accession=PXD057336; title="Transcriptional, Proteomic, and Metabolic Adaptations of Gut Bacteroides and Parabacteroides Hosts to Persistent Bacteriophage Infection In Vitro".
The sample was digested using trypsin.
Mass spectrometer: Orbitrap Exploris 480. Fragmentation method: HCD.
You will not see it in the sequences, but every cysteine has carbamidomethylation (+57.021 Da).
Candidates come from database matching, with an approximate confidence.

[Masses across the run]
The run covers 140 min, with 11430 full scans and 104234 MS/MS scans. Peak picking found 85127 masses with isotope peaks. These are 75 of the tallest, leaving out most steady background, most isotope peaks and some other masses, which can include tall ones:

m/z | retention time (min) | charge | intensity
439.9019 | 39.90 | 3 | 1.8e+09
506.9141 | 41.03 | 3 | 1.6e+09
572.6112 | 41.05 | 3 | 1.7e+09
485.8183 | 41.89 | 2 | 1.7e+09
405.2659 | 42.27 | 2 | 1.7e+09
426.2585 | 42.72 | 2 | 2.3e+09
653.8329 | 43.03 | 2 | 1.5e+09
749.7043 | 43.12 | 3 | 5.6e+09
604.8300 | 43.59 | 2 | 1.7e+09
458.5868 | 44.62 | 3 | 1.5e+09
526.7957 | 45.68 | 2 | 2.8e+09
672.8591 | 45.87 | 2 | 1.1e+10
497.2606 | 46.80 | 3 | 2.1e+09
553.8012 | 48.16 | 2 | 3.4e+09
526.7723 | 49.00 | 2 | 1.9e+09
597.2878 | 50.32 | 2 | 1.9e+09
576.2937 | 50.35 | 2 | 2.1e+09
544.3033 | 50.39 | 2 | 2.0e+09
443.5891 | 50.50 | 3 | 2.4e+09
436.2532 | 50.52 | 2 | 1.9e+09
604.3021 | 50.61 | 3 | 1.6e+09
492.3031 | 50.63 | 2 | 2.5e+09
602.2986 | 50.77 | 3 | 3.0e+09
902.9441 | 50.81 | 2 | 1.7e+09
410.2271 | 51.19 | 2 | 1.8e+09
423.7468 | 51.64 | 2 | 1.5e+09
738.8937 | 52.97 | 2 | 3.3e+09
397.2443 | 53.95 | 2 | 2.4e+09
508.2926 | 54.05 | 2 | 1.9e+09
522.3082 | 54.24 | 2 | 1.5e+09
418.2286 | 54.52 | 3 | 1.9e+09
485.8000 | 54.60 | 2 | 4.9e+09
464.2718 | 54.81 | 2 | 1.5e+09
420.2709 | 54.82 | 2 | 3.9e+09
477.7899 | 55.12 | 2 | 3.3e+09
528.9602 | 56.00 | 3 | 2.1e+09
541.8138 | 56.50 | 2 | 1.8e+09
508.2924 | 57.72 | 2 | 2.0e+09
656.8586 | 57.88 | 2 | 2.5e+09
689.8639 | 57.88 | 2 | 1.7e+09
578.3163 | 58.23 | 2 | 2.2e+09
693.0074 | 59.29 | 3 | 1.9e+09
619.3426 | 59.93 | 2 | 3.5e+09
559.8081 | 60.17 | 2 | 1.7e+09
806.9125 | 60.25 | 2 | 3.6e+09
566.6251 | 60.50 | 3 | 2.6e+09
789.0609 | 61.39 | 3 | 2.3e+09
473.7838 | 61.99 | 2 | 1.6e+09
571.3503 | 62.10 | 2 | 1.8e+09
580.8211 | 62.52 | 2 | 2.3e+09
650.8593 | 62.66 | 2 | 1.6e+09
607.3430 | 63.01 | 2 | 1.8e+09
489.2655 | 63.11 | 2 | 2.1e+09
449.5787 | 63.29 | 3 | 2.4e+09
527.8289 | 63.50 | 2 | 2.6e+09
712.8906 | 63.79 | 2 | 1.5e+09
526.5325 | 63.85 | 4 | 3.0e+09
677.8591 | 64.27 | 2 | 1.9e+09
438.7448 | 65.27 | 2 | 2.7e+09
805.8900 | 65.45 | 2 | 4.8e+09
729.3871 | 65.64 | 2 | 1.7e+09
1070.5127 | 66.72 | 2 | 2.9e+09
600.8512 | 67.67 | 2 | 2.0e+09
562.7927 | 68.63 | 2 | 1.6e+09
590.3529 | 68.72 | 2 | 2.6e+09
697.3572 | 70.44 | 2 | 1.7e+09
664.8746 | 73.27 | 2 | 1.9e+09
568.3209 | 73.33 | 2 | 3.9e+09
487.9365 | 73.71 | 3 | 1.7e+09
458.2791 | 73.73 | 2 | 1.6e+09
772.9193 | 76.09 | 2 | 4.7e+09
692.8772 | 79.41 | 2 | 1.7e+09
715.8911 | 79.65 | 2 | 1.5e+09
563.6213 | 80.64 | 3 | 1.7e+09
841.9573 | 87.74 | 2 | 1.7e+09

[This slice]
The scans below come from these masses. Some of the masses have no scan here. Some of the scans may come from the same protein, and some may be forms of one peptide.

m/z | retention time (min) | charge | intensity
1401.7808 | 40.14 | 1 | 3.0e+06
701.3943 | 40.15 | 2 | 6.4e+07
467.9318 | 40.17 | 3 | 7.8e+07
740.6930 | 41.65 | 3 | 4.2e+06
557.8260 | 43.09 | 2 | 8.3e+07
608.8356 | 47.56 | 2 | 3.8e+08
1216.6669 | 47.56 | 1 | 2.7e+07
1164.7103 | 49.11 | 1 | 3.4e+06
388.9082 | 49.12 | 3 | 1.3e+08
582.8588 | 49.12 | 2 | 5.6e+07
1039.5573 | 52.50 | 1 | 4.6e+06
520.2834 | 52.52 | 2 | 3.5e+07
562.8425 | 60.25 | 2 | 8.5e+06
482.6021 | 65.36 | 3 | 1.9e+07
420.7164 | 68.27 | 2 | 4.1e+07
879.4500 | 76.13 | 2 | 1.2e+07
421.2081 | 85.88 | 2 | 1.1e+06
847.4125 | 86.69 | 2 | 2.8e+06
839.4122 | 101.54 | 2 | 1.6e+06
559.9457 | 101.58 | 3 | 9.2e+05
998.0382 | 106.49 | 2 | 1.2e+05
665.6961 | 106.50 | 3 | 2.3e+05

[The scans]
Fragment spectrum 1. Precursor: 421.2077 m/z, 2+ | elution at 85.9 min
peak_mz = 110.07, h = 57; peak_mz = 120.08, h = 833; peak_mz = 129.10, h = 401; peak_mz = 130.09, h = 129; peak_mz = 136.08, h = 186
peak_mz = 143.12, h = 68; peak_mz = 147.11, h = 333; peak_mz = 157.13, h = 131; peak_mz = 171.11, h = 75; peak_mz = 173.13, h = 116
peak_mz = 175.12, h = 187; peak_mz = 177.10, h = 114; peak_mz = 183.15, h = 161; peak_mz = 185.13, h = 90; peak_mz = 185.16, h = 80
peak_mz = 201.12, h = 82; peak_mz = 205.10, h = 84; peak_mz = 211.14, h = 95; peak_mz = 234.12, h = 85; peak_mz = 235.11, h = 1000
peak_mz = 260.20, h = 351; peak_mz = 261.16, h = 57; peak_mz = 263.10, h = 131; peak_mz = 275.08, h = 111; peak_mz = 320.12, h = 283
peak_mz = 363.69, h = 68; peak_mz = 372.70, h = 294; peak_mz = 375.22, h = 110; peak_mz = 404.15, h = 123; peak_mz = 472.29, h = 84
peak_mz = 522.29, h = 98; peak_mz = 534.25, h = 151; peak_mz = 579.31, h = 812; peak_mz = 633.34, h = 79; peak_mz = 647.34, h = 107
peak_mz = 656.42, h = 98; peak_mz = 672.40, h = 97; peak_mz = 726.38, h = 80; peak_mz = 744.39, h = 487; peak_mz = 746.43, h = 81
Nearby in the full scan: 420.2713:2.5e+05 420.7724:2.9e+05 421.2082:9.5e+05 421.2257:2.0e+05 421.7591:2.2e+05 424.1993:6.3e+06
Proposed sequence: N[Deamidated]FGFDLK (prob. 0.99)
Matched peaks:
peak_mz = 110.07, h = 57, label = ?; peak_mz = 120.08, h = 833, label = F immonium; peak_mz = 129.10, h = 401, label = y(1)-18; peak_mz = 130.09, h = 129, label = y(1)-17; peak_mz = 136.08, h = 186, label = ?
peak_mz = 143.12, h = 68, label = ?; peak_mz = 147.11, h = 333, label = y(1); peak_mz = 157.13, h = 131, label = ?; peak_mz = 171.11, h = 75, label = ?; peak_mz = 173.13, h = 116, label = ?
peak_mz = 175.12, h = 187, label = ?; peak_mz = 177.10, h = 114, label = internal FG-28; peak_mz = 183.15, h = 161, label = ?; peak_mz = 185.13, h = 90, label = ?; peak_mz = 185.16, h = 80, label = ?
peak_mz = 201.12, h = 82, label = ?; peak_mz = 205.10, h = 84, label = internal FG; peak_mz = 211.14, h = 95, label = ?; peak_mz = 234.12, h = 85, label = ?; peak_mz = 235.11, h = 1000, label = a(2)
peak_mz = 260.20, h = 351, label = y(2); peak_mz = 261.16, h = 57, label = ?; peak_mz = 263.10, h = 131, label = b(2); peak_mz = 275.08, h = 111, label = ?; peak_mz = 320.12, h = 283, label = b(3)
peak_mz = 363.69, h = 68, label = y(6)^2+; peak_mz = 372.70, h = 294, label = ?; peak_mz = 375.22, h = 110, label = y(3); peak_mz = 404.15, h = 123, label = ?; peak_mz = 472.29, h = 84, label = ?
peak_mz = 522.29, h = 98, label = y(4); peak_mz = 534.25, h = 151, label = ?; peak_mz = 579.31, h = 812, label = y(5); peak_mz = 633.34, h = 79, label = ?; peak_mz = 647.34, h = 107, label = ?
peak_mz = 656.42, h = 98, label = ?; peak_mz = 672.40, h = 97, label = ?; peak_mz = 726.38, h = 80, label = y(6); peak_mz = 744.39, h = 487, label = ?; peak_mz = 746.43, h = 81, label = ?

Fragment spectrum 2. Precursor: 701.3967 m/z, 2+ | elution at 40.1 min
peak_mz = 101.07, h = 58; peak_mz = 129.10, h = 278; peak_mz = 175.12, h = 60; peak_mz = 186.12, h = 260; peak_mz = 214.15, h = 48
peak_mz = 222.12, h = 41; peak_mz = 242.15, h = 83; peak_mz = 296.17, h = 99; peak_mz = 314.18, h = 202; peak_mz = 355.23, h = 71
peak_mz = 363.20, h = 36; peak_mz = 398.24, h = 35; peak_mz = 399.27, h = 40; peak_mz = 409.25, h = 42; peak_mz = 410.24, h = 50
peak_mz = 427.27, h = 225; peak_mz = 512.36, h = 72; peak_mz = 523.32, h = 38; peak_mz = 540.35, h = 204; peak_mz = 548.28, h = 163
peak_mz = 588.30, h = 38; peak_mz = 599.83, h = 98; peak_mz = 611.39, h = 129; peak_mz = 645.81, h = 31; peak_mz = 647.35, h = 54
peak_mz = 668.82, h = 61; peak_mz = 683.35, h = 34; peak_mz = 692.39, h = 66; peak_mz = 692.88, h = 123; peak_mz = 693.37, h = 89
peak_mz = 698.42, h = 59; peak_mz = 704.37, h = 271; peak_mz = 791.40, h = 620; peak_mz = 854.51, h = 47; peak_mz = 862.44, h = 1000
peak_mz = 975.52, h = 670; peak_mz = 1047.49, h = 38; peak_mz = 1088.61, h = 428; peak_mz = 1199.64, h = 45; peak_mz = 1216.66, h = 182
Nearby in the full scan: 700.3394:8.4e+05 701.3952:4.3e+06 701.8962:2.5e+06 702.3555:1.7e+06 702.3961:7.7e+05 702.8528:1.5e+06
Proposed sequence: GKQLLASGVGQTSR (prob. 0.99)
Matched peaks:
peak_mz = 101.07, h = 58, label = Q immonium; peak_mz = 129.10, h = 278, label = ?; peak_mz = 175.12, h = 60, label = y(1); peak_mz = 186.12, h = 260, label = b(2); peak_mz = 214.15, h = 48, label = internal QL-28
peak_mz = 222.12, h = 41, label = ?; peak_mz = 242.15, h = 83, label = internal QL; peak_mz = 296.17, h = 99, label = b(3)-18; peak_mz = 314.18, h = 202, label = b(3); peak_mz = 355.23, h = 71, label = internal QLL
peak_mz = 363.20, h = 36, label = y(3); peak_mz = 398.24, h = 35, label = ?; peak_mz = 399.27, h = 40, label = a(4); peak_mz = 409.25, h = 42, label = b(4)-18; peak_mz = 410.24, h = 50, label = b(4)-17
peak_mz = 427.27, h = 225, label = b(4); peak_mz = 512.36, h = 72, label = a(5); peak_mz = 523.32, h = 38, label = b(5)-17; peak_mz = 540.35, h = 204, label = b(5); peak_mz = 548.28, h = 163, label = y(5)
peak_mz = 588.30, h = 38, label = ?; peak_mz = 599.83, h = 98, label = y(12)-18^2+; peak_mz = 611.39, h = 129, label = b(6); peak_mz = 645.81, h = 31, label = ?; peak_mz = 647.35, h = 54, label = y(6)
peak_mz = 668.82, h = 61, label = ?; peak_mz = 683.35, h = 34, label = ?; peak_mz = 692.39, h = 66, label = p-18^2+; peak_mz = 692.88, h = 123, label = p-17^2+; peak_mz = 693.37, h = 89, label = ?
peak_mz = 698.42, h = 59, label = b(7); peak_mz = 704.37, h = 271, label = y(7); peak_mz = 791.40, h = 620, label = y(8); peak_mz = 854.51, h = 47, label = b(9); peak_mz = 862.44, h = 1000, label = y(9)
peak_mz = 975.52, h = 670, label = y(10); peak_mz = 1047.49, h = 38, label = ?; peak_mz = 1088.61, h = 428, label = y(11); peak_mz = 1199.64, h = 45, label = y(12)-17; peak_mz = 1216.66, h = 182, label = y(12)

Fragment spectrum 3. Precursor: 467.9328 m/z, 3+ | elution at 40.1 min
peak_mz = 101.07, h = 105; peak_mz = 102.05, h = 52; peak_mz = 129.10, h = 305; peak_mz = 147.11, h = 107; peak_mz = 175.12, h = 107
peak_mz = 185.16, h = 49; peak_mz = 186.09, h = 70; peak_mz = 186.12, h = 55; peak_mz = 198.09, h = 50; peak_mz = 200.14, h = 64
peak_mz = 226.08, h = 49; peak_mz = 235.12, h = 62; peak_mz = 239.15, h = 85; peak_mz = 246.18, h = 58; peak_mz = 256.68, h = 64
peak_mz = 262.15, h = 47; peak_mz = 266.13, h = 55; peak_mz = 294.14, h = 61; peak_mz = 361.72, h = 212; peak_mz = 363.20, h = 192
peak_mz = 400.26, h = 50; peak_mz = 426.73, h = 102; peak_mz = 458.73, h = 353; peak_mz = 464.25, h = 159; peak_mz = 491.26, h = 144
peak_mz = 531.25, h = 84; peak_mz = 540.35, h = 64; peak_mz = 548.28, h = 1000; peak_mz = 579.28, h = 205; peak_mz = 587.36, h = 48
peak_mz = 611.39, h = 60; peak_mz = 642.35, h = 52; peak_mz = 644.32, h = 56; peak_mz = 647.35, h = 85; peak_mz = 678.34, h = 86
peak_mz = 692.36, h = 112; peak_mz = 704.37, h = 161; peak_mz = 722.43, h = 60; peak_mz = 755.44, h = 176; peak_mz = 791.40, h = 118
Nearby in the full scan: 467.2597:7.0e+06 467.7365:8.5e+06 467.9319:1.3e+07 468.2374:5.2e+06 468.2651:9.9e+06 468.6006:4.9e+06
Same neutral mass as scan 2, at another charge and at about the same time. The peaks in common include scan 2's b(5), b(6), y(1), y(3), y(5), y(6), y(7) and y(8).
Proposed sequence: GKQLLASGVGQTSR (prob. 0.99)
Matched peaks:
peak_mz = 101.07, h = 105, label = Q immonium; peak_mz = 102.05, h = 52, label = ?; peak_mz = 129.10, h = 305, label = ?; peak_mz = 147.11, h = 107, label = ?; peak_mz = 175.12, h = 107, label = y(1)
peak_mz = 185.16, h = 49, label = ?; peak_mz = 186.09, h = 70, label = internal GQ; peak_mz = 186.12, h = 55, label = b(2); peak_mz = 198.09, h = 50, label = ?; peak_mz = 200.14, h = 64, label = ?
peak_mz = 226.08, h = 49, label = ?; peak_mz = 235.12, h = 62, label = ?; peak_mz = 239.15, h = 85, label = ?; peak_mz = 246.18, h = 58, label = ?; peak_mz = 256.68, h = 64, label = ?
peak_mz = 262.15, h = 47, label = y(2); peak_mz = 266.13, h = 55, label = y(5)-17^2+; peak_mz = 294.14, h = 61, label = ?; peak_mz = 361.72, h = 212, label = ?; peak_mz = 363.20, h = 192, label = y(3)
peak_mz = 400.26, h = 50, label = ?; peak_mz = 426.73, h = 102, label = ?; peak_mz = 458.73, h = 353, label = ?; peak_mz = 464.25, h = 159, label = ?; peak_mz = 491.26, h = 144, label = y(4)
peak_mz = 531.25, h = 84, label = y(5)-17; peak_mz = 540.35, h = 64, label = b(5); peak_mz = 548.28, h = 1000, label = y(5); peak_mz = 579.28, h = 205, label = ?; peak_mz = 587.36, h = 48, label = ?
peak_mz = 611.39, h = 60, label = b(6); peak_mz = 642.35, h = 52, label = ?; peak_mz = 644.32, h = 56, label = ?; peak_mz = 647.35, h = 85, label = y(6); peak_mz = 678.34, h = 86, label = ?
peak_mz = 692.36, h = 112, label = ?; peak_mz = 704.37, h = 161, label = y(7); peak_mz = 722.43, h = 60, label = ?; peak_mz = 755.44, h = 176, label = b(8); peak_mz = 791.40, h = 118, label = y(8)

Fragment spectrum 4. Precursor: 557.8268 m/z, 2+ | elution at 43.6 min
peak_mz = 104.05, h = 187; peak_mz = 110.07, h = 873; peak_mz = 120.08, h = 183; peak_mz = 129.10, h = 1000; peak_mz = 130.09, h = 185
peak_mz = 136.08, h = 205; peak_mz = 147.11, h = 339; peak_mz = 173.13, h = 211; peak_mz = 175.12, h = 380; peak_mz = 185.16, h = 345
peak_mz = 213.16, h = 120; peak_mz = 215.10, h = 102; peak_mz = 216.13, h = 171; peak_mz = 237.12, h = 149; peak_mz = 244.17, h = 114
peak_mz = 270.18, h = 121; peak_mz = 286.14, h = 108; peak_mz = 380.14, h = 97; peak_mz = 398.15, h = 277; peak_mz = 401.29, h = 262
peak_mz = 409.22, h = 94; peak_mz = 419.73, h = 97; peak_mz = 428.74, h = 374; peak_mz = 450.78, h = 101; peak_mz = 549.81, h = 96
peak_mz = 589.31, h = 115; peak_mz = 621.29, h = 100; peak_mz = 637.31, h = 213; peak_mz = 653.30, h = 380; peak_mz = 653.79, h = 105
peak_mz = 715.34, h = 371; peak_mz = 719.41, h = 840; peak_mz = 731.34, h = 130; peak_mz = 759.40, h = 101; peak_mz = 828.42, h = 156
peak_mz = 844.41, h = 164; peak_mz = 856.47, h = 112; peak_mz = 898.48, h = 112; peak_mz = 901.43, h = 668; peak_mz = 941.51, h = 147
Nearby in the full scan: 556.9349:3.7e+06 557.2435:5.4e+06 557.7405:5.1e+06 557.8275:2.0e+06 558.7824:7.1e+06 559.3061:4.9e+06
Proposed sequence: VDALKQAIEK (prob. 0.90)
Matched peaks:
peak_mz = 104.05, h = 187, label = ?; peak_mz = 110.07, h = 873, label = ?; peak_mz = 120.08, h = 183, label = ?; peak_mz = 129.10, h = 1000, label = y(1)-18; peak_mz = 130.09, h = 185, label = y(1)-17
peak_mz = 136.08, h = 205, label = ?; peak_mz = 147.11, h = 339, label = y(1); peak_mz = 173.13, h = 211, label = ?; peak_mz = 175.12, h = 380, label = ?; peak_mz = 185.16, h = 345, label = ?
peak_mz = 213.16, h = 120, label = ?; peak_mz = 215.10, h = 102, label = b(2); peak_mz = 216.13, h = 171, label = ?; peak_mz = 237.12, h = 149, label = ?; peak_mz = 244.17, h = 114, label = ?
peak_mz = 270.18, h = 121, label = ?; peak_mz = 286.14, h = 108, label = b(3); peak_mz = 380.14, h = 97, label = ?; peak_mz = 398.15, h = 277, label = ?; peak_mz = 401.29, h = 262, label = ?
peak_mz = 409.22, h = 94, label = ?; peak_mz = 419.73, h = 97, label = ?; peak_mz = 428.74, h = 374, label = ?; peak_mz = 450.78, h = 101, label = y(8)^2+; peak_mz = 549.81, h = 96, label = ?
peak_mz = 589.31, h = 115, label = ?; peak_mz = 621.29, h = 100, label = ?; peak_mz = 637.31, h = 213, label = ?; peak_mz = 653.30, h = 380, label = ?; peak_mz = 653.79, h = 105, label = ?
peak_mz = 715.34, h = 371, label = ?; peak_mz = 719.41, h = 840, label = ?; peak_mz = 731.34, h = 130, label = ?; peak_mz = 759.40, h = 101, label = ?; peak_mz = 828.42, h = 156, label = ?
peak_mz = 844.41, h = 164, label = ?; peak_mz = 856.47, h = 112, label = ?; peak_mz = 898.48, h = 112, label = ?; peak_mz = 901.43, h = 668, label = ?; peak_mz = 941.51, h = 147, label = ?

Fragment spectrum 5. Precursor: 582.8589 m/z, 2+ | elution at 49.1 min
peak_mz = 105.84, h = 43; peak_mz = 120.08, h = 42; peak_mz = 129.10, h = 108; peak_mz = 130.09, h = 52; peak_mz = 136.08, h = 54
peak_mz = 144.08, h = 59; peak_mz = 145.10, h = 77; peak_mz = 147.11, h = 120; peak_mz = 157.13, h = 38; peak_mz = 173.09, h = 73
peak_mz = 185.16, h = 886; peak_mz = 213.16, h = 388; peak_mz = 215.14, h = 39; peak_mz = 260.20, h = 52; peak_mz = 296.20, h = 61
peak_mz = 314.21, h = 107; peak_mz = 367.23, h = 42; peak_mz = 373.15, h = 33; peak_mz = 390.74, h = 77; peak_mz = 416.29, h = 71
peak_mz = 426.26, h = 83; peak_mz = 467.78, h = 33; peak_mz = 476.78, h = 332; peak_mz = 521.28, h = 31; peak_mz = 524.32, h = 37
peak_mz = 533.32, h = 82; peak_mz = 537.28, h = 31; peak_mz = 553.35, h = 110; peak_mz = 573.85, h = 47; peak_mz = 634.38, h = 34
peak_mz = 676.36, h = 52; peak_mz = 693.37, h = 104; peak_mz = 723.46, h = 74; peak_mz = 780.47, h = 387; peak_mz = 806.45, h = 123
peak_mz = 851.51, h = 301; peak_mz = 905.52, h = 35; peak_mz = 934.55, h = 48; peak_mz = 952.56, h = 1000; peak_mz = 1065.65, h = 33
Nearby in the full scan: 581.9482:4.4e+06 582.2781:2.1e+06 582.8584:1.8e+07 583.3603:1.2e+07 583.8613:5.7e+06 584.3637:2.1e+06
Proposed sequence: VITAGGIHGVIK (prob. 0.99)
Matched peaks:
peak_mz = 105.84, h = 43, label = ?; peak_mz = 120.08, h = 42, label = ?; peak_mz = 129.10, h = 108, label = y(1)-18; peak_mz = 130.09, h = 52, label = y(1)-17; peak_mz = 136.08, h = 54, label = ?
peak_mz = 144.08, h = 59, label = ?; peak_mz = 145.10, h = 77, label = internal TA-28; peak_mz = 147.11, h = 120, label = y(1); peak_mz = 157.13, h = 38, label = ?; peak_mz = 173.09, h = 73, label = internal TA
peak_mz = 185.16, h = 886, label = a(2); peak_mz = 213.16, h = 388, label = b(2); peak_mz = 215.14, h = 39, label = internal IT; peak_mz = 260.20, h = 52, label = y(2); peak_mz = 296.20, h = 61, label = b(3)-18
peak_mz = 314.21, h = 107, label = b(3); peak_mz = 367.23, h = 42, label = b(4)-18; peak_mz = 373.15, h = 33, label = ?; peak_mz = 390.74, h = 77, label = y(8)^2+; peak_mz = 416.29, h = 71, label = y(4)
peak_mz = 426.26, h = 83, label = y(9)^2+; peak_mz = 467.78, h = 33, label = y(10)-18^2+; peak_mz = 476.78, h = 332, label = y(10)^2+; peak_mz = 521.28, h = 31, label = ?; peak_mz = 524.32, h = 37, label = y(11)-18^2+
peak_mz = 533.32, h = 82, label = y(11)^2+; peak_mz = 537.28, h = 31, label = ?; peak_mz = 553.35, h = 110, label = y(5); peak_mz = 573.85, h = 47, label = p-18^2+; peak_mz = 634.38, h = 34, label = ?
peak_mz = 676.36, h = 52, label = ?; peak_mz = 693.37, h = 104, label = ?; peak_mz = 723.46, h = 74, label = y(7); peak_mz = 780.47, h = 387, label = y(8); peak_mz = 806.45, h = 123, label = b(9)
peak_mz = 851.51, h = 301, label = y(9); peak_mz = 905.52, h = 35, label = b(10); peak_mz = 934.55, h = 48, label = y(10)-18; peak_mz = 952.56, h = 1000, label = y(10); peak_mz = 1065.65, h = 33, label = y(11)

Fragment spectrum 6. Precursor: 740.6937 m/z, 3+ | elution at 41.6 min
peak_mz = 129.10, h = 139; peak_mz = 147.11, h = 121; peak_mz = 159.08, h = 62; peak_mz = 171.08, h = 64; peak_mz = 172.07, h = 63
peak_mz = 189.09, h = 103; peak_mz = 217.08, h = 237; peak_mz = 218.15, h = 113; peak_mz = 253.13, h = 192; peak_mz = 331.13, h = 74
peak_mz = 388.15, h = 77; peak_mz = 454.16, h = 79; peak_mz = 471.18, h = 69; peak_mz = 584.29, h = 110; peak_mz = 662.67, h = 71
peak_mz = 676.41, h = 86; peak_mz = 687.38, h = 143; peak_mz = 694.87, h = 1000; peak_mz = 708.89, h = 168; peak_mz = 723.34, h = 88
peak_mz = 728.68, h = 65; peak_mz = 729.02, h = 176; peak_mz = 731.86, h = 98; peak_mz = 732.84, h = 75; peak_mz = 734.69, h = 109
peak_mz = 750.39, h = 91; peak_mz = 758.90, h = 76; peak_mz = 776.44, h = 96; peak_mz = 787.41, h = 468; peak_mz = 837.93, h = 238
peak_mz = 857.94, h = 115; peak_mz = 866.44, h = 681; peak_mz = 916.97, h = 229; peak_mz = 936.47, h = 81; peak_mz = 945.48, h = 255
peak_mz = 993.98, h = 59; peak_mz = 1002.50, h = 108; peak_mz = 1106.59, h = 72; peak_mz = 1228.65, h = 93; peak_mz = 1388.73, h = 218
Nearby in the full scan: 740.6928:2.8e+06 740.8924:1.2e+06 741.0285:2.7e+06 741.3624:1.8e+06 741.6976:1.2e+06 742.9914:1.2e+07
Proposed sequence: TDNGTGTGQPNAGSTRPYNIAK (prob. 0.99)
Matched peaks:
peak_mz = 129.10, h = 139, label = y(1)-18; peak_mz = 147.11, h = 121, label = y(1); peak_mz = 159.08, h = 62, label = internal GT; peak_mz = 171.08, h = 64, label = ?; peak_mz = 172.07, h = 63, label = internal NG
peak_mz = 189.09, h = 103, label = a(2); peak_mz = 217.08, h = 237, label = b(2); peak_mz = 218.15, h = 113, label = y(2); peak_mz = 253.13, h = 192, label = ?; peak_mz = 331.13, h = 74, label = b(3)
peak_mz = 388.15, h = 77, label = b(4); peak_mz = 454.16, h = 79, label = ?; peak_mz = 471.18, h = 69, label = b(5)-18; peak_mz = 584.29, h = 110, label = ?; peak_mz = 662.67, h = 71, label = ?
peak_mz = 676.41, h = 86, label = ?; peak_mz = 687.38, h = 143, label = ?; peak_mz = 694.87, h = 1000, label = y(13)^2+; peak_mz = 708.89, h = 168, label = ?; peak_mz = 723.34, h = 88, label = ?
peak_mz = 728.68, h = 65, label = ?; peak_mz = 729.02, h = 176, label = ?; peak_mz = 731.86, h = 98, label = ?; peak_mz = 732.84, h = 75, label = ?; peak_mz = 734.69, h = 109, label = p-18^3+
peak_mz = 750.39, h = 91, label = y(14)-17^2+; peak_mz = 758.90, h = 76, label = y(14)^2+; peak_mz = 776.44, h = 96, label = ?; peak_mz = 787.41, h = 468, label = y(15)^2+; peak_mz = 837.93, h = 238, label = y(16)^2+
peak_mz = 857.94, h = 115, label = y(17)-17^2+; peak_mz = 866.44, h = 681, label = y(17)^2+; peak_mz = 916.97, h = 229, label = y(18)^2+; peak_mz = 936.47, h = 81, label = y(19)-18^2+; peak_mz = 945.48, h = 255, label = y(19)^2+
peak_mz = 993.98, h = 59, label = ?; peak_mz = 1002.50, h = 108, label = y(20)^2+; peak_mz = 1106.59, h = 72, label = y(10); peak_mz = 1228.65, h = 93, label = ?; peak_mz = 1388.73, h = 218, label = y(13)

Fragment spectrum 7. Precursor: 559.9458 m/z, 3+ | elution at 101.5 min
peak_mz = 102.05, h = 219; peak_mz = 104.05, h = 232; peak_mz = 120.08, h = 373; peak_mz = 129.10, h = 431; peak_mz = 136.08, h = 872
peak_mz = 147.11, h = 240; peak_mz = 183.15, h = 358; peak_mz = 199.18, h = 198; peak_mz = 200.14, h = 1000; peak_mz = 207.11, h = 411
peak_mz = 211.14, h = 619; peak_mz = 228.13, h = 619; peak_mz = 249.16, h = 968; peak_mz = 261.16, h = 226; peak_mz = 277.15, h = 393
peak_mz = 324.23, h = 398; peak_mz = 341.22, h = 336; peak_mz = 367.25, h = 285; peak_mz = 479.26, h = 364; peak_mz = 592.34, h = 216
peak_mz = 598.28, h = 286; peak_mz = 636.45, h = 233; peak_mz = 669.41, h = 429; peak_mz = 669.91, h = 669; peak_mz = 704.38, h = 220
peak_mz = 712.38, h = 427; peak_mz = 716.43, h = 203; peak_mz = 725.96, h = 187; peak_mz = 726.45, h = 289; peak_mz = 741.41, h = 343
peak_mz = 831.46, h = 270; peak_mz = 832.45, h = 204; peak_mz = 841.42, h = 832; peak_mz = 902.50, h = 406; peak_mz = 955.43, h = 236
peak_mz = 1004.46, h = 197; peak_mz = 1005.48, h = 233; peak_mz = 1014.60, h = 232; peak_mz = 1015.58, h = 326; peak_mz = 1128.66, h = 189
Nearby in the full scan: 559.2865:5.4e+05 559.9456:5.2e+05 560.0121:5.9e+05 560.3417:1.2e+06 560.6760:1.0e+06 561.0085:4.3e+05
Proposed sequence: APTAQEIEDMLFANK (prob. 0.90)
Matched peaks:
peak_mz = 102.05, h = 219, label = E immonium; peak_mz = 104.05, h = 232, label = M immonium; peak_mz = 120.08, h = 373, label = F immonium; peak_mz = 129.10, h = 431, label = y(1)-18; peak_mz = 136.08, h = 872, label = ?
peak_mz = 147.11, h = 240, label = y(1); peak_mz = 183.15, h = 358, label = ?; peak_mz = 199.18, h = 198, label = ?; peak_mz = 200.14, h = 1000, label = ?; peak_mz = 207.11, h = 411, label = ?
peak_mz = 211.14, h = 619, label = ?; peak_mz = 228.13, h = 619, label = ?; peak_mz = 249.16, h = 968, label = ?; peak_mz = 261.16, h = 226, label = y(2); peak_mz = 277.15, h = 393, label = ?
peak_mz = 324.23, h = 398, label = ?; peak_mz = 341.22, h = 336, label = ?; peak_mz = 367.25, h = 285, label = ?; peak_mz = 479.26, h = 364, label = y(4); peak_mz = 592.34, h = 216, label = y(5)
peak_mz = 598.28, h = 286, label = b(6); peak_mz = 636.45, h = 233, label = ?; peak_mz = 669.41, h = 429, label = ?; peak_mz = 669.91, h = 669, label = ?; peak_mz = 704.38, h = 220, label = ?
peak_mz = 712.38, h = 427, label = ?; peak_mz = 716.43, h = 203, label = ?; peak_mz = 725.96, h = 187, label = ?; peak_mz = 726.45, h = 289, label = ?; peak_mz = 741.41, h = 343, label = ?
peak_mz = 831.46, h = 270, label = ?; peak_mz = 832.45, h = 204, label = ?; peak_mz = 841.42, h = 832, label = ?; peak_mz = 902.50, h = 406, label = ?; peak_mz = 955.43, h = 236, label = b(9)
peak_mz = 1004.46, h = 197, label = ?; peak_mz = 1005.48, h = 233, label = ?; peak_mz = 1014.60, h = 232, label = ?; peak_mz = 1015.58, h = 326, label = ?; peak_mz = 1128.66, h = 189, label = ?

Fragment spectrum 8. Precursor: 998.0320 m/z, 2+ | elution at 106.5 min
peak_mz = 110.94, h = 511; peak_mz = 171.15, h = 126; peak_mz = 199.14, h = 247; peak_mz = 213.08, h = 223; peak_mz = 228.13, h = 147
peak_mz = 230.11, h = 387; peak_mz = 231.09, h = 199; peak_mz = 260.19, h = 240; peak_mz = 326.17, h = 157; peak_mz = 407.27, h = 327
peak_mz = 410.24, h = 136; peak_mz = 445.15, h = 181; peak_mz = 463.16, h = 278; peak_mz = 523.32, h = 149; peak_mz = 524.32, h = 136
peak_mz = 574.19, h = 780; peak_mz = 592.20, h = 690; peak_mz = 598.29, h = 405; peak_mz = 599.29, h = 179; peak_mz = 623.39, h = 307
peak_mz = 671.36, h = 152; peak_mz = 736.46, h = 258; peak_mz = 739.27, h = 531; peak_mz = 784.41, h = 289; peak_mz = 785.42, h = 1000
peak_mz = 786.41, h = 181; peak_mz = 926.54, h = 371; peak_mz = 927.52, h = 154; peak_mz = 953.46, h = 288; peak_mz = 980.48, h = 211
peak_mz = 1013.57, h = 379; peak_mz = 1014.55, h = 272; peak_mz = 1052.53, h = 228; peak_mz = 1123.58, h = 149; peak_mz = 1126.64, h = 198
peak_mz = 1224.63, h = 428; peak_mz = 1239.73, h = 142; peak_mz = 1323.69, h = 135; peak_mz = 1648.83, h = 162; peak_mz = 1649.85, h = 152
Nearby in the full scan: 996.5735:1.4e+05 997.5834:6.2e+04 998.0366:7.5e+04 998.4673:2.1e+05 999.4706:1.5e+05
Proposed sequence: VVFPDLVTAVQNLPDNPR at M+1 (prob. 0.90)
Matched peaks:
peak_mz = 110.94, h = 511, label = ?; peak_mz = 171.15, h = 126, label = a(2); peak_mz = 199.14, h = 247, label = b(2); peak_mz = 213.08, h = 223, label = ?; peak_mz = 228.13, h = 147, label = ?
peak_mz = 230.11, h = 387, label = ?; peak_mz = 231.09, h = 199, label = ?; peak_mz = 260.19, h = 240, label = ?; peak_mz = 326.17, h = 157, label = ?; peak_mz = 407.27, h = 327, label = ?
peak_mz = 410.24, h = 136, label = ?; peak_mz = 445.15, h = 181, label = ?; peak_mz = 463.16, h = 278, label = ?; peak_mz = 523.32, h = 149, label = ?; peak_mz = 524.32, h = 136, label = ?
peak_mz = 574.19, h = 780, label = ?; peak_mz = 592.20, h = 690, label = ?; peak_mz = 598.29, h = 405, label = y(5); peak_mz = 599.29, h = 179, label = ?; peak_mz = 623.39, h = 307, label = ?
peak_mz = 671.36, h = 152, label = b(6); peak_mz = 736.46, h = 258, label = ?; peak_mz = 739.27, h = 531, label = ?; peak_mz = 784.41, h = 289, label = ?; peak_mz = 785.42, h = 1000, label = ?
peak_mz = 786.41, h = 181, label = ?; peak_mz = 926.54, h = 371, label = ?; peak_mz = 927.52, h = 154, label = ?; peak_mz = 953.46, h = 288, label = y(8); peak_mz = 980.48, h = 211, label = ?
peak_mz = 1013.57, h = 379, label = ?; peak_mz = 1014.55, h = 272, label = ?; peak_mz = 1052.53, h = 228, label = y(9); peak_mz = 1123.58, h = 149, label = y(10); peak_mz = 1126.64, h = 198, label = ?
peak_mz = 1224.63, h = 428, label = y(11); peak_mz = 1239.73, h = 142, label = ?; peak_mz = 1323.69, h = 135, label = y(12); peak_mz = 1648.83, h = 162, label = y(15); peak_mz = 1649.85, h = 152, label = ?

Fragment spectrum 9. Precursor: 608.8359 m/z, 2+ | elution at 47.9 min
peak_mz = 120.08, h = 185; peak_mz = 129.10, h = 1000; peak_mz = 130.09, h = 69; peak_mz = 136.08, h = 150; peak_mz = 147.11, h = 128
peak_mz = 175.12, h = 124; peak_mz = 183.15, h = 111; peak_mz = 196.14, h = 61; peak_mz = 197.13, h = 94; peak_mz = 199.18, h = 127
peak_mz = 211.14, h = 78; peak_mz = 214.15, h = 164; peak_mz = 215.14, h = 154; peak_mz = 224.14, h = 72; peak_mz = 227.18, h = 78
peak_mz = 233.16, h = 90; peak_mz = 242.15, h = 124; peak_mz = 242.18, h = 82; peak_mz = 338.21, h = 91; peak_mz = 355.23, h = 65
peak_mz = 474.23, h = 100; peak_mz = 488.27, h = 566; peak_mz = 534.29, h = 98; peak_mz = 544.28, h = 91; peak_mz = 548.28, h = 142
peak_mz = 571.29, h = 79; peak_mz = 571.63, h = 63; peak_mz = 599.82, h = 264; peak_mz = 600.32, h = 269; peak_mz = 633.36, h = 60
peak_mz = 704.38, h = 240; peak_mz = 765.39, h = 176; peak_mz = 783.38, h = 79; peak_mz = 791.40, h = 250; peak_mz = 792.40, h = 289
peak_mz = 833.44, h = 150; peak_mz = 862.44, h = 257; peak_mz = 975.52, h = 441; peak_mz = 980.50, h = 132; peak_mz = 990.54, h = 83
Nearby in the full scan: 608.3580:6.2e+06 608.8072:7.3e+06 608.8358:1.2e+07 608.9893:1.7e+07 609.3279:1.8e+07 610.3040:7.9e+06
Against scan 3, this peptide measures about 185.12 Da lighter. Recurring here: that scan's y(1), y(5) and y(8). Moved by the same mass: that scan's b(5) to 355.23 (b(3) here).
Proposed sequence: QLLASGVGQTSR (prob. 0.99)
Matched peaks:
peak_mz = 120.08, h = 185, label = ?; peak_mz = 129.10, h = 1000, label = ?; peak_mz = 130.09, h = 69, label = ?; peak_mz = 136.08, h = 150, label = ?; peak_mz = 147.11, h = 128, label = ?
peak_mz = 175.12, h = 124, label = y(1); peak_mz = 183.15, h = 111, label = ?; peak_mz = 196.14, h = 61, label = ?; peak_mz = 197.13, h = 94, label = ?; peak_mz = 199.18, h = 127, label = internal LL-28
peak_mz = 211.14, h = 78, label = ?; peak_mz = 214.15, h = 164, label = a(2); peak_mz = 215.14, h = 154, label = ?; peak_mz = 224.14, h = 72, label = b(2)-18; peak_mz = 227.18, h = 78, label = internal LL
peak_mz = 233.16, h = 90, label = ?; peak_mz = 242.15, h = 124, label = b(2); peak_mz = 242.18, h = 82, label = ?; peak_mz = 338.21, h = 91, label = b(3)-17; peak_mz = 355.23, h = 65, label = b(3)
peak_mz = 474.23, h = 100, label = y(4)-17; peak_mz = 488.27, h = 566, label = y(10)^2+; peak_mz = 534.29, h = 98, label = ?; peak_mz = 544.28, h = 91, label = ?; peak_mz = 548.28, h = 142, label = y(5)
peak_mz = 571.29, h = 79, label = ?; peak_mz = 571.63, h = 63, label = ?; peak_mz = 599.82, h = 264, label = ?; peak_mz = 600.32, h = 269, label = p-17^2+; peak_mz = 633.36, h = 60, label = ?
peak_mz = 704.38, h = 240, label = ?; peak_mz = 765.39, h = 176, label = ?; peak_mz = 783.38, h = 79, label = ?; peak_mz = 791.40, h = 250, label = y(8); peak_mz = 792.40, h = 289, label = ?
peak_mz = 833.44, h = 150, label = ?; peak_mz = 862.44, h = 257, label = y(9); peak_mz = 975.52, h = 441, label = y(10); peak_mz = 980.50, h = 132, label = ?; peak_mz = 990.54, h = 83, label = ?
Probably mixed in: LKEMTNKFEAVTNATK, 3+, precursor 608.99. Ions: 147.11 [y(1)]; 242.18 [b(2)]; 534.29 [y(5)]; 633.36 [y(6)]; 833.44 [y(8)]; 980.50 [y(9)]

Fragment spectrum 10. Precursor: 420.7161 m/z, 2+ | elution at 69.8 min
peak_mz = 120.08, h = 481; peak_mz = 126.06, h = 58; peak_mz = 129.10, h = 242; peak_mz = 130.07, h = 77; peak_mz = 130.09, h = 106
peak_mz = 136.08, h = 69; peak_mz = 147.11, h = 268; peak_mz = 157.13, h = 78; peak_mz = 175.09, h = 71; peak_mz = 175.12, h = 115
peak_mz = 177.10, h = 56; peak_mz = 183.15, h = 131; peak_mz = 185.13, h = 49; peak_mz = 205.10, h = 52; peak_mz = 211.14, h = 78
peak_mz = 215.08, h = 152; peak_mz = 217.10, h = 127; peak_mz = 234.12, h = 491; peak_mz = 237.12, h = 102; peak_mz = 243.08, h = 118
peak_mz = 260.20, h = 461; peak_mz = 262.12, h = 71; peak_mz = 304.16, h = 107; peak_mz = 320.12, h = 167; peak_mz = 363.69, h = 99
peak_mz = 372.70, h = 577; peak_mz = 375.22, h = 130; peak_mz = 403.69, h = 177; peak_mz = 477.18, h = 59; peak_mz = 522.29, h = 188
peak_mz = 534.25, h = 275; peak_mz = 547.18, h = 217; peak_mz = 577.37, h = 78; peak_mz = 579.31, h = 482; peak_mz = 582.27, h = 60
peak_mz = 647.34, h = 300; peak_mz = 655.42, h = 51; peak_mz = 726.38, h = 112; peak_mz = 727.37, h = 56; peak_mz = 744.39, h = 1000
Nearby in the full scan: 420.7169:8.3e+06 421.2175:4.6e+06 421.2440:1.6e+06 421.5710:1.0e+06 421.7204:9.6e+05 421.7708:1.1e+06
Relative to scan 1, this peptide measures about 0.98 Da lighter. Recurring here: that scan's y(1), y(2), y(3), y(4), y(5), y(6) and y(6)^2+. Shifted by that mass: scan 1's b(2) to 262.12.
Proposed sequence: NFGFDLK (prob. 0.99)
Matched peaks:
peak_mz = 120.08, h = 481, label = F immonium; peak_mz = 126.06, h = 58, label = ?; peak_mz = 129.10, h = 242, label = y(1)-18; peak_mz = 130.07, h = 77, label = ?; peak_mz = 130.09, h = 106, label = y(1)-17
peak_mz = 136.08, h = 69, label = ?; peak_mz = 147.11, h = 268, label = y(1); peak_mz = 157.13, h = 78, label = ?; peak_mz = 175.09, h = 71, label = ?; peak_mz = 175.12, h = 115, label = ?
peak_mz = 177.10, h = 56, label = ?; peak_mz = 183.15, h = 131, label = ?; peak_mz = 185.13, h = 49, label = ?; peak_mz = 205.10, h = 52, label = ?; peak_mz = 211.14, h = 78, label = ?
peak_mz = 215.08, h = 152, label = ?; peak_mz = 217.10, h = 127, label = ?; peak_mz = 234.12, h = 491, label = a(2); peak_mz = 237.12, h = 102, label = ?; peak_mz = 243.08, h = 118, label = ?
peak_mz = 260.20, h = 461, label = y(2); peak_mz = 262.12, h = 71, label = b(2); peak_mz = 304.16, h = 107, label = ?; peak_mz = 320.12, h = 167, label = internal GFD; peak_mz = 363.69, h = 99, label = y(6)^2+
peak_mz = 372.70, h = 577, label = ?; peak_mz = 375.22, h = 130, label = y(3); peak_mz = 403.69, h = 177, label = ?; peak_mz = 477.18, h = 59, label = ?; peak_mz = 522.29, h = 188, label = y(4)
peak_mz = 534.25, h = 275, label = ?; peak_mz = 547.18, h = 217, label = ?; peak_mz = 577.37, h = 78, label = ?; peak_mz = 579.31, h = 482, label = y(5); peak_mz = 582.27, h = 60, label = ?
peak_mz = 647.34, h = 300, label = ?; peak_mz = 655.42, h = 51, label = ?; peak_mz = 726.38, h = 112, label = y(6); peak_mz = 727.37, h = 56, label = ?; peak_mz = 744.39, h = 1000, label = ?

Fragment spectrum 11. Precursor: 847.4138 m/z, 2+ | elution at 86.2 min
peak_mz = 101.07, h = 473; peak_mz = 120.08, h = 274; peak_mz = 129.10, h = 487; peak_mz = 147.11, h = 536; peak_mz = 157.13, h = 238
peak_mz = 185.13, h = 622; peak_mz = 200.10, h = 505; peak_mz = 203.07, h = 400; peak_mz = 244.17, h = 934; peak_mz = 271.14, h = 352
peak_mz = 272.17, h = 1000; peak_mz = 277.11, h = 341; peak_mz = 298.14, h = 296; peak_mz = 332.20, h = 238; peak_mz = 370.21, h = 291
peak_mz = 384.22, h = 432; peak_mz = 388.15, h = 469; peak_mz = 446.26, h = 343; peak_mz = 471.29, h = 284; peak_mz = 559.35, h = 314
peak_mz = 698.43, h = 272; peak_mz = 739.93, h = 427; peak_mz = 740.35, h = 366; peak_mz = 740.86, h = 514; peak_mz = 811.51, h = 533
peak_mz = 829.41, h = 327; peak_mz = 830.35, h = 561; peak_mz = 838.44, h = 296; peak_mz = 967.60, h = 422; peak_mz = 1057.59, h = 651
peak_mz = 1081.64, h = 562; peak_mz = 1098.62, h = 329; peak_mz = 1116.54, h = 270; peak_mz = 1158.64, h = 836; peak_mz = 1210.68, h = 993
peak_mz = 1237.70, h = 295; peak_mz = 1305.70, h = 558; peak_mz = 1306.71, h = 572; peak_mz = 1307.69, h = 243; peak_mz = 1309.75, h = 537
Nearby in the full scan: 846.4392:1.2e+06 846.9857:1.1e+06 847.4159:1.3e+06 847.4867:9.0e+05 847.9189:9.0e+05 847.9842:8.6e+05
Proposed sequence: APTAQEIEDM[Oxidation]LFANK (prob. 0.50)
Matched peaks:
peak_mz = 101.07, h = 473, label = Q immonium; peak_mz = 120.08, h = 274, label = F immonium; peak_mz = 129.10, h = 487, label = y(1)-18; peak_mz = 147.11, h = 536, label = y(1); peak_mz = 157.13, h = 238, label = ?
peak_mz = 185.13, h = 622, label = ?; peak_mz = 200.10, h = 505, label = ?; peak_mz = 203.07, h = 400, label = ?; peak_mz = 244.17, h = 934, label = ?; peak_mz = 271.14, h = 352, label = ?
peak_mz = 272.17, h = 1000, label = ?; peak_mz = 277.11, h = 341, label = ?; peak_mz = 298.14, h = 296, label = ?; peak_mz = 332.20, h = 238, label = y(3); peak_mz = 370.21, h = 291, label = ?
peak_mz = 384.22, h = 432, label = ?; peak_mz = 388.15, h = 469, label = ?; peak_mz = 446.26, h = 343, label = ?; peak_mz = 471.29, h = 284, label = ?; peak_mz = 559.35, h = 314, label = ?
peak_mz = 698.43, h = 272, label = ?; peak_mz = 739.93, h = 427, label = ?; peak_mz = 740.35, h = 366, label = ?; peak_mz = 740.86, h = 514, label = ?; peak_mz = 811.51, h = 533, label = ?
peak_mz = 829.41, h = 327, label = ?; peak_mz = 830.35, h = 561, label = ?; peak_mz = 838.44, h = 296, label = ?; peak_mz = 967.60, h = 422, label = ?; peak_mz = 1057.59, h = 651, label = ?
peak_mz = 1081.64, h = 562, label = ?; peak_mz = 1098.62, h = 329, label = ?; peak_mz = 1116.54, h = 270, label = ?; peak_mz = 1158.64, h = 836, label = ?; peak_mz = 1210.68, h = 993, label = ?
peak_mz = 1237.70, h = 295, label = ?; peak_mz = 1305.70, h = 558, label = ?; peak_mz = 1306.71, h = 572, label = ?; peak_mz = 1307.69, h = 243, label = ?; peak_mz = 1309.75, h = 537, label = ?
Probably mixed in: IAAQVENGVLNINLPK, 2+, precursor 846.98. Ions: 185.13 [b(2)]; 244.17 [y(2)]; 384.22 [b(4)]; 471.29 [y(4)]; 811.51 [y(7)]; 967.60 [y(9)]; 1081.64 [y(10)]; 1210.68 [y(11)]; 1309.75 [y(12)]

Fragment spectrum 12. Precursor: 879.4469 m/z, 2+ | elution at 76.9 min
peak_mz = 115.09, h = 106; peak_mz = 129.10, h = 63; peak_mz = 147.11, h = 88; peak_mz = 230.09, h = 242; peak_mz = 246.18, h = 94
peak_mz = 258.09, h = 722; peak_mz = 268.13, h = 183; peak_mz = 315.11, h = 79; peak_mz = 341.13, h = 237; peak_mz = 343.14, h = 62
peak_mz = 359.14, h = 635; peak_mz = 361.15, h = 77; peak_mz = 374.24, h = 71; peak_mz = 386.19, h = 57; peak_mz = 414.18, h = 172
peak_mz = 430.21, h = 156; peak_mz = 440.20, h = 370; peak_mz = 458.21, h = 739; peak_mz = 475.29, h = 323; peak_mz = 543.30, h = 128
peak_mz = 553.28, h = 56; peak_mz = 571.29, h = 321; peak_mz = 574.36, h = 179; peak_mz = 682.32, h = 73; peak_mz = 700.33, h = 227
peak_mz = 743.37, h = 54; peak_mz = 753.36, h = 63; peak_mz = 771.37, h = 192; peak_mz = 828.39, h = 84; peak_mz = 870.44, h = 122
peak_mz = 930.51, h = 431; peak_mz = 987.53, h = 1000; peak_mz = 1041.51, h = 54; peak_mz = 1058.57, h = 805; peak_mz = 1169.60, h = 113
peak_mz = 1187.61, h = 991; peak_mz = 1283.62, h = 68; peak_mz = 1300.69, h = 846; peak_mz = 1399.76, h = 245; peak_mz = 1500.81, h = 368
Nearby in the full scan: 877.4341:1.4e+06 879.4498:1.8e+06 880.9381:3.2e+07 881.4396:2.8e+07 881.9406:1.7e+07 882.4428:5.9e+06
Proposed sequence: unknown

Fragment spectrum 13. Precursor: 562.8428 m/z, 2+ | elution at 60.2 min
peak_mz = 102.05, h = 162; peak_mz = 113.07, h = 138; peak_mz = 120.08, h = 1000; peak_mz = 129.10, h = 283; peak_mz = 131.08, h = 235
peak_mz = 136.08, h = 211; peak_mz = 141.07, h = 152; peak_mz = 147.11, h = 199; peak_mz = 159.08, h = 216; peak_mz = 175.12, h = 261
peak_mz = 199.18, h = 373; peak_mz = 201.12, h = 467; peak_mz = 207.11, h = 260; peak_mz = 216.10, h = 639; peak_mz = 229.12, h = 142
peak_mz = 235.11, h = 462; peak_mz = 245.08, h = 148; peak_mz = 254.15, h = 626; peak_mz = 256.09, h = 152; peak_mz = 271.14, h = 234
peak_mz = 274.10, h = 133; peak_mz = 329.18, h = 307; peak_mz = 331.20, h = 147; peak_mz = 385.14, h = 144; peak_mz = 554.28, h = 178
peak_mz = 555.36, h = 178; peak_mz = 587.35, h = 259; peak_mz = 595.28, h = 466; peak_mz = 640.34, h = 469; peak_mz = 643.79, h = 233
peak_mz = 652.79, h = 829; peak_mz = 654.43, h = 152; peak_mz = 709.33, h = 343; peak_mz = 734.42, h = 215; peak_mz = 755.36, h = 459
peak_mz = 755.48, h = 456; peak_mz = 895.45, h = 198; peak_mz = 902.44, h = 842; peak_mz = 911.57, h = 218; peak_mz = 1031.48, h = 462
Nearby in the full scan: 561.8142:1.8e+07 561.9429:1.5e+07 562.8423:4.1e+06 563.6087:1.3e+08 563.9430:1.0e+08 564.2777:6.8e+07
Proposed sequence: VNGVTVAPVIR (prob. 0.90)
Matched peaks:
peak_mz = 102.05, h = 162, label = ?; peak_mz = 113.07, h = 138, label = ?; peak_mz = 120.08, h = 1000, label = ?; peak_mz = 129.10, h = 283, label = ?; peak_mz = 131.08, h = 235, label = ?
peak_mz = 136.08, h = 211, label = ?; peak_mz = 141.07, h = 152, label = ?; peak_mz = 147.11, h = 199, label = ?; peak_mz = 159.08, h = 216, label = ?; peak_mz = 175.12, h = 261, label = y(1)
peak_mz = 199.18, h = 373, label = ?; peak_mz = 201.12, h = 467, label = ?; peak_mz = 207.11, h = 260, label = ?; peak_mz = 216.10, h = 639, label = ?; peak_mz = 229.12, h = 142, label = ?
peak_mz = 235.11, h = 462, label = ?; peak_mz = 245.08, h = 148, label = ?; peak_mz = 254.15, h = 626, label = ?; peak_mz = 256.09, h = 152, label = ?; peak_mz = 271.14, h = 234, label = b(3)
peak_mz = 274.10, h = 133, label = ?; peak_mz = 329.18, h = 307, label = ?; peak_mz = 331.20, h = 147, label = ?; peak_mz = 385.14, h = 144, label = ?; peak_mz = 554.28, h = 178, label = ?
peak_mz = 555.36, h = 178, label = y(5); peak_mz = 587.35, h = 259, label = ?; peak_mz = 595.28, h = 466, label = ?; peak_mz = 640.34, h = 469, label = ?; peak_mz = 643.79, h = 233, label = ?
peak_mz = 652.79, h = 829, label = ?; peak_mz = 654.43, h = 152, label = y(6); peak_mz = 709.33, h = 343, label = ?; peak_mz = 734.42, h = 215, label = ?; peak_mz = 755.36, h = 459, label = ?
peak_mz = 755.48, h = 456, label = y(7); peak_mz = 895.45, h = 198, label = ?; peak_mz = 902.44, h = 842, label = ?; peak_mz = 911.57, h = 218, label = y(9); peak_mz = 1031.48, h = 462, label = ?

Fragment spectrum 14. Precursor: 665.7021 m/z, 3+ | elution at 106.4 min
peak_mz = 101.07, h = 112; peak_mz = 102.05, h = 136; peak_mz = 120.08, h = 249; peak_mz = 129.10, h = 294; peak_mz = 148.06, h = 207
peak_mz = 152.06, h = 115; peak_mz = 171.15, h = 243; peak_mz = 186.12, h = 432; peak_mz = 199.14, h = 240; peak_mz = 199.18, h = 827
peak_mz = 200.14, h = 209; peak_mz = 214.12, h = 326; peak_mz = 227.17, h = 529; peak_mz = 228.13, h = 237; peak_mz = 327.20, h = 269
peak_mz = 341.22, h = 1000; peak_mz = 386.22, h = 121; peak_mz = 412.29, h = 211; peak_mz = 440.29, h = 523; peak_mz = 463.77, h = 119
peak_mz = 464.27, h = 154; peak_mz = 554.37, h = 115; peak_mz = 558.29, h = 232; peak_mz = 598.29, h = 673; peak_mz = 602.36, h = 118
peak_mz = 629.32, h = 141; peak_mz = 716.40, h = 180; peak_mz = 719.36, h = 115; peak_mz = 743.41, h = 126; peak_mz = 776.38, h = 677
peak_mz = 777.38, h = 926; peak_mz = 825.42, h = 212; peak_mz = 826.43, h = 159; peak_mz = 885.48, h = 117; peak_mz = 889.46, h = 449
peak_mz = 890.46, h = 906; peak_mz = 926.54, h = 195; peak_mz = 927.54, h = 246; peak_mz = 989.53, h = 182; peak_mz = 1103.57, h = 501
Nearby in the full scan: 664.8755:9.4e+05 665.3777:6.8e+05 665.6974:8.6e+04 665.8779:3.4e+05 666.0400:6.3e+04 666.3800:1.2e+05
Proposed sequence: VVFPDLVTAVQNLPDNPR at M+1 (prob. 0.70)
Matched peaks:
peak_mz = 101.07, h = 112, label = Q immonium; peak_mz = 102.05, h = 136, label = ?; peak_mz = 120.08, h = 249, label = F immonium; peak_mz = 129.10, h = 294, label = ?; peak_mz = 148.06, h = 207, label = ?
peak_mz = 152.06, h = 115, label = ?; peak_mz = 171.15, h = 243, label = a(2); peak_mz = 186.12, h = 432, label = ?; peak_mz = 199.14, h = 240, label = b(2); peak_mz = 199.18, h = 827, label = ?
peak_mz = 200.14, h = 209, label = ?; peak_mz = 214.12, h = 326, label = ?; peak_mz = 227.17, h = 529, label = ?; peak_mz = 228.13, h = 237, label = ?; peak_mz = 327.20, h = 269, label = ?
peak_mz = 341.22, h = 1000, label = ?; peak_mz = 386.22, h = 121, label = y(3); peak_mz = 412.29, h = 211, label = ?; peak_mz = 440.29, h = 523, label = ?; peak_mz = 463.77, h = 119, label = ?
peak_mz = 464.27, h = 154, label = ?; peak_mz = 554.37, h = 115, label = ?; peak_mz = 558.29, h = 232, label = b(5); peak_mz = 598.29, h = 673, label = y(5); peak_mz = 602.36, h = 118, label = ?
peak_mz = 629.32, h = 141, label = ?; peak_mz = 716.40, h = 180, label = ?; peak_mz = 719.36, h = 115, label = ?; peak_mz = 743.41, h = 126, label = ?; peak_mz = 776.38, h = 677, label = ?
peak_mz = 777.38, h = 926, label = ?; peak_mz = 825.42, h = 212, label = y(7); peak_mz = 826.43, h = 159, label = ?; peak_mz = 885.48, h = 117, label = ?; peak_mz = 889.46, h = 449, label = y(16)-18^2+
peak_mz = 890.46, h = 906, label = ?; peak_mz = 926.54, h = 195, label = ?; peak_mz = 927.54, h = 246, label = ?; peak_mz = 989.53, h = 182, label = ?; peak_mz = 1103.57, h = 501, label = ?

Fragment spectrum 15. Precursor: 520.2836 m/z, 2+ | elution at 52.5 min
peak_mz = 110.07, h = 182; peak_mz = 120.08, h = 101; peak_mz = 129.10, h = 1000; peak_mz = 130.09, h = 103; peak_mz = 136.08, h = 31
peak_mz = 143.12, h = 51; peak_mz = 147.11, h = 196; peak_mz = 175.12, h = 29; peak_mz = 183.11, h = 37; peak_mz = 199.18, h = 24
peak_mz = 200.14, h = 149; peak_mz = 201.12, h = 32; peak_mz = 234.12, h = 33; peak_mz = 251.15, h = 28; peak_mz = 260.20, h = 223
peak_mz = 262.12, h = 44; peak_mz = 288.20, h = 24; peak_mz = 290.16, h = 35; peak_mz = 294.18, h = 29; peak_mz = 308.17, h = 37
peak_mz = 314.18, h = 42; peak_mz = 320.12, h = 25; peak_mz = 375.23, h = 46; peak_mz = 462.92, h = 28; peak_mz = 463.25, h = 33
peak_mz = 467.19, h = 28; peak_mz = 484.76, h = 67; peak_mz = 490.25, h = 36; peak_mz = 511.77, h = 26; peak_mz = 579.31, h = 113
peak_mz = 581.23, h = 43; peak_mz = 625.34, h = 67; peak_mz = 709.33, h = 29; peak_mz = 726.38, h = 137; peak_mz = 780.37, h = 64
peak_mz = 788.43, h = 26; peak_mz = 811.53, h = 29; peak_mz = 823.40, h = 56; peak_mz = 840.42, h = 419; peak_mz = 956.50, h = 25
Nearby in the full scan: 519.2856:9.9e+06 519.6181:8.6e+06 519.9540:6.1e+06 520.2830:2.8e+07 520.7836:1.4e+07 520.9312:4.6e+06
Relative to scan 10, this peptide measures about 199.13 Da heavier. Shared peaks include that scan's y(1), y(2), y(3), y(5) and y(6).
Proposed sequence: AKNFGFDLK (prob. 0.99)
Matched peaks:
peak_mz = 110.07, h = 182, label = ?; peak_mz = 120.08, h = 101, label = F immonium; peak_mz = 129.10, h = 1000, label = y(1)-18; peak_mz = 130.09, h = 103, label = y(1)-17; peak_mz = 136.08, h = 31, label = ?
peak_mz = 143.12, h = 51, label = ?; peak_mz = 147.11, h = 196, label = y(1); peak_mz = 175.12, h = 29, label = ?; peak_mz = 183.11, h = 37, label = b(2)-17; peak_mz = 199.18, h = 24, label = ?
peak_mz = 200.14, h = 149, label = b(2); peak_mz = 201.12, h = 32, label = ?; peak_mz = 234.12, h = 33, label = internal NF-28; peak_mz = 251.15, h = 28, label = ?; peak_mz = 260.20, h = 223, label = y(2)
peak_mz = 262.12, h = 44, label = internal NF; peak_mz = 288.20, h = 24, label = ?; peak_mz = 290.16, h = 35, label = y(5)^2+; peak_mz = 294.18, h = 29, label = ?; peak_mz = 308.17, h = 37, label = ?
peak_mz = 314.18, h = 42, label = b(3); peak_mz = 320.12, h = 25, label = internal GFD; peak_mz = 375.23, h = 46, label = y(3); peak_mz = 462.92, h = 28, label = ?; peak_mz = 463.25, h = 33, label = ?
peak_mz = 467.19, h = 28, label = internal FGFD; peak_mz = 484.76, h = 67, label = y(8)^2+; peak_mz = 490.25, h = 36, label = ?; peak_mz = 511.77, h = 26, label = p-17^2+; peak_mz = 579.31, h = 113, label = y(5)
peak_mz = 581.23, h = 43, label = ?; peak_mz = 625.34, h = 67, label = ?; peak_mz = 709.33, h = 29, label = ?; peak_mz = 726.38, h = 137, label = y(6); peak_mz = 780.37, h = 64, label = b(7)
peak_mz = 788.43, h = 26, label = ?; peak_mz = 811.53, h = 29, label = ?; peak_mz = 823.40, h = 56, label = y(7)-17; peak_mz = 840.42, h = 419, label = y(7); peak_mz = 956.50, h = 25, label = ?

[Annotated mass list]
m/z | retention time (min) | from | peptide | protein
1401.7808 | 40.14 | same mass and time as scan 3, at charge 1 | GKQLLASGVGQTSR | purH
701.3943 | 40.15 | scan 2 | GKQLLASGVGQTSR | purH
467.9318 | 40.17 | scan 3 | GKQLLASGVGQTSR | purH
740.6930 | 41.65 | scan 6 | TDNGTGTGQPNAGSTRPYNIAK | RagB/SusD family nutrient uptake outer membrane protein (A0A4Q5HF82)
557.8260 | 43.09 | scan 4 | VDALKQAIEK | purH
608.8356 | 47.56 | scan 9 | QLLASGVGQTSR | purH
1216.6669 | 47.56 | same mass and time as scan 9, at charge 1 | QLLASGVGQTSR | purH
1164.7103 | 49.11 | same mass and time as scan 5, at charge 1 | VITAGGIHGVIK | yajC
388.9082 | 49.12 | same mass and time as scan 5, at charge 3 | VITAGGIHGVIK | yajC
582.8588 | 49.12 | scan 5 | VITAGGIHGVIK | yajC
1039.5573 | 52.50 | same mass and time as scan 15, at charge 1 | AKNFGFDLK | purH
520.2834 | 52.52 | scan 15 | AKNFGFDLK | purH
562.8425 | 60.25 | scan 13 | VNGVTVAPVIR | RagB/SusD family nutrient uptake outer membrane protein (A0A4Q5HF82)
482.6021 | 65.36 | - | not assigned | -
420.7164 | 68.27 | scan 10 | NFGFDLK | purH
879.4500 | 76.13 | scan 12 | not assigned | -
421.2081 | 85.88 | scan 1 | N[Deamidated]FGFDLK | purH
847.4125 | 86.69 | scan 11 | APTAQEIEDM[Oxidation]LFANK (only a guess) | purH, if the peptide is right
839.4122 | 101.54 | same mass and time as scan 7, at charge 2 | APTAQEIEDMLFANK | purH
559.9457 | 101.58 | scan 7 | APTAQEIEDMLFANK | purH
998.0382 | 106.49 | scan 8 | VVFPDLVTAVQNLPDNPR at M+1 | RagB/SusD family nutrient uptake outer membrane protein (A0A4Q5HF82)
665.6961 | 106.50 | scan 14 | VVFPDLVTAVQNLPDNPR at M+1 (uncertain) | RagB/SusD family nutrient uptake outer membrane protein (A0A4Q5HF82), if the peptide is right

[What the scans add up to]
- Scans 1, 2, 3, 4, 7, 9, 10 and 15: 6 peptides of Bifunctional purine biosynthesis protein PurH (purH, A0A139KVE4, Bacteroides intestinalis). These scans cover residues 386-400 and 415-447 of its 507 residues. Scan 11 may belong here too.
- Scans 6, 8 and 13: 3 peptides of RagB/SusD family nutrient uptake outer membrane protein (EAJ06_08560, A0A4Q5HF82, Bacteroides intestinalis). These scans cover residues 189-206, 339-349 and 472-493 of its 646 residues. Scan 14 may belong here too.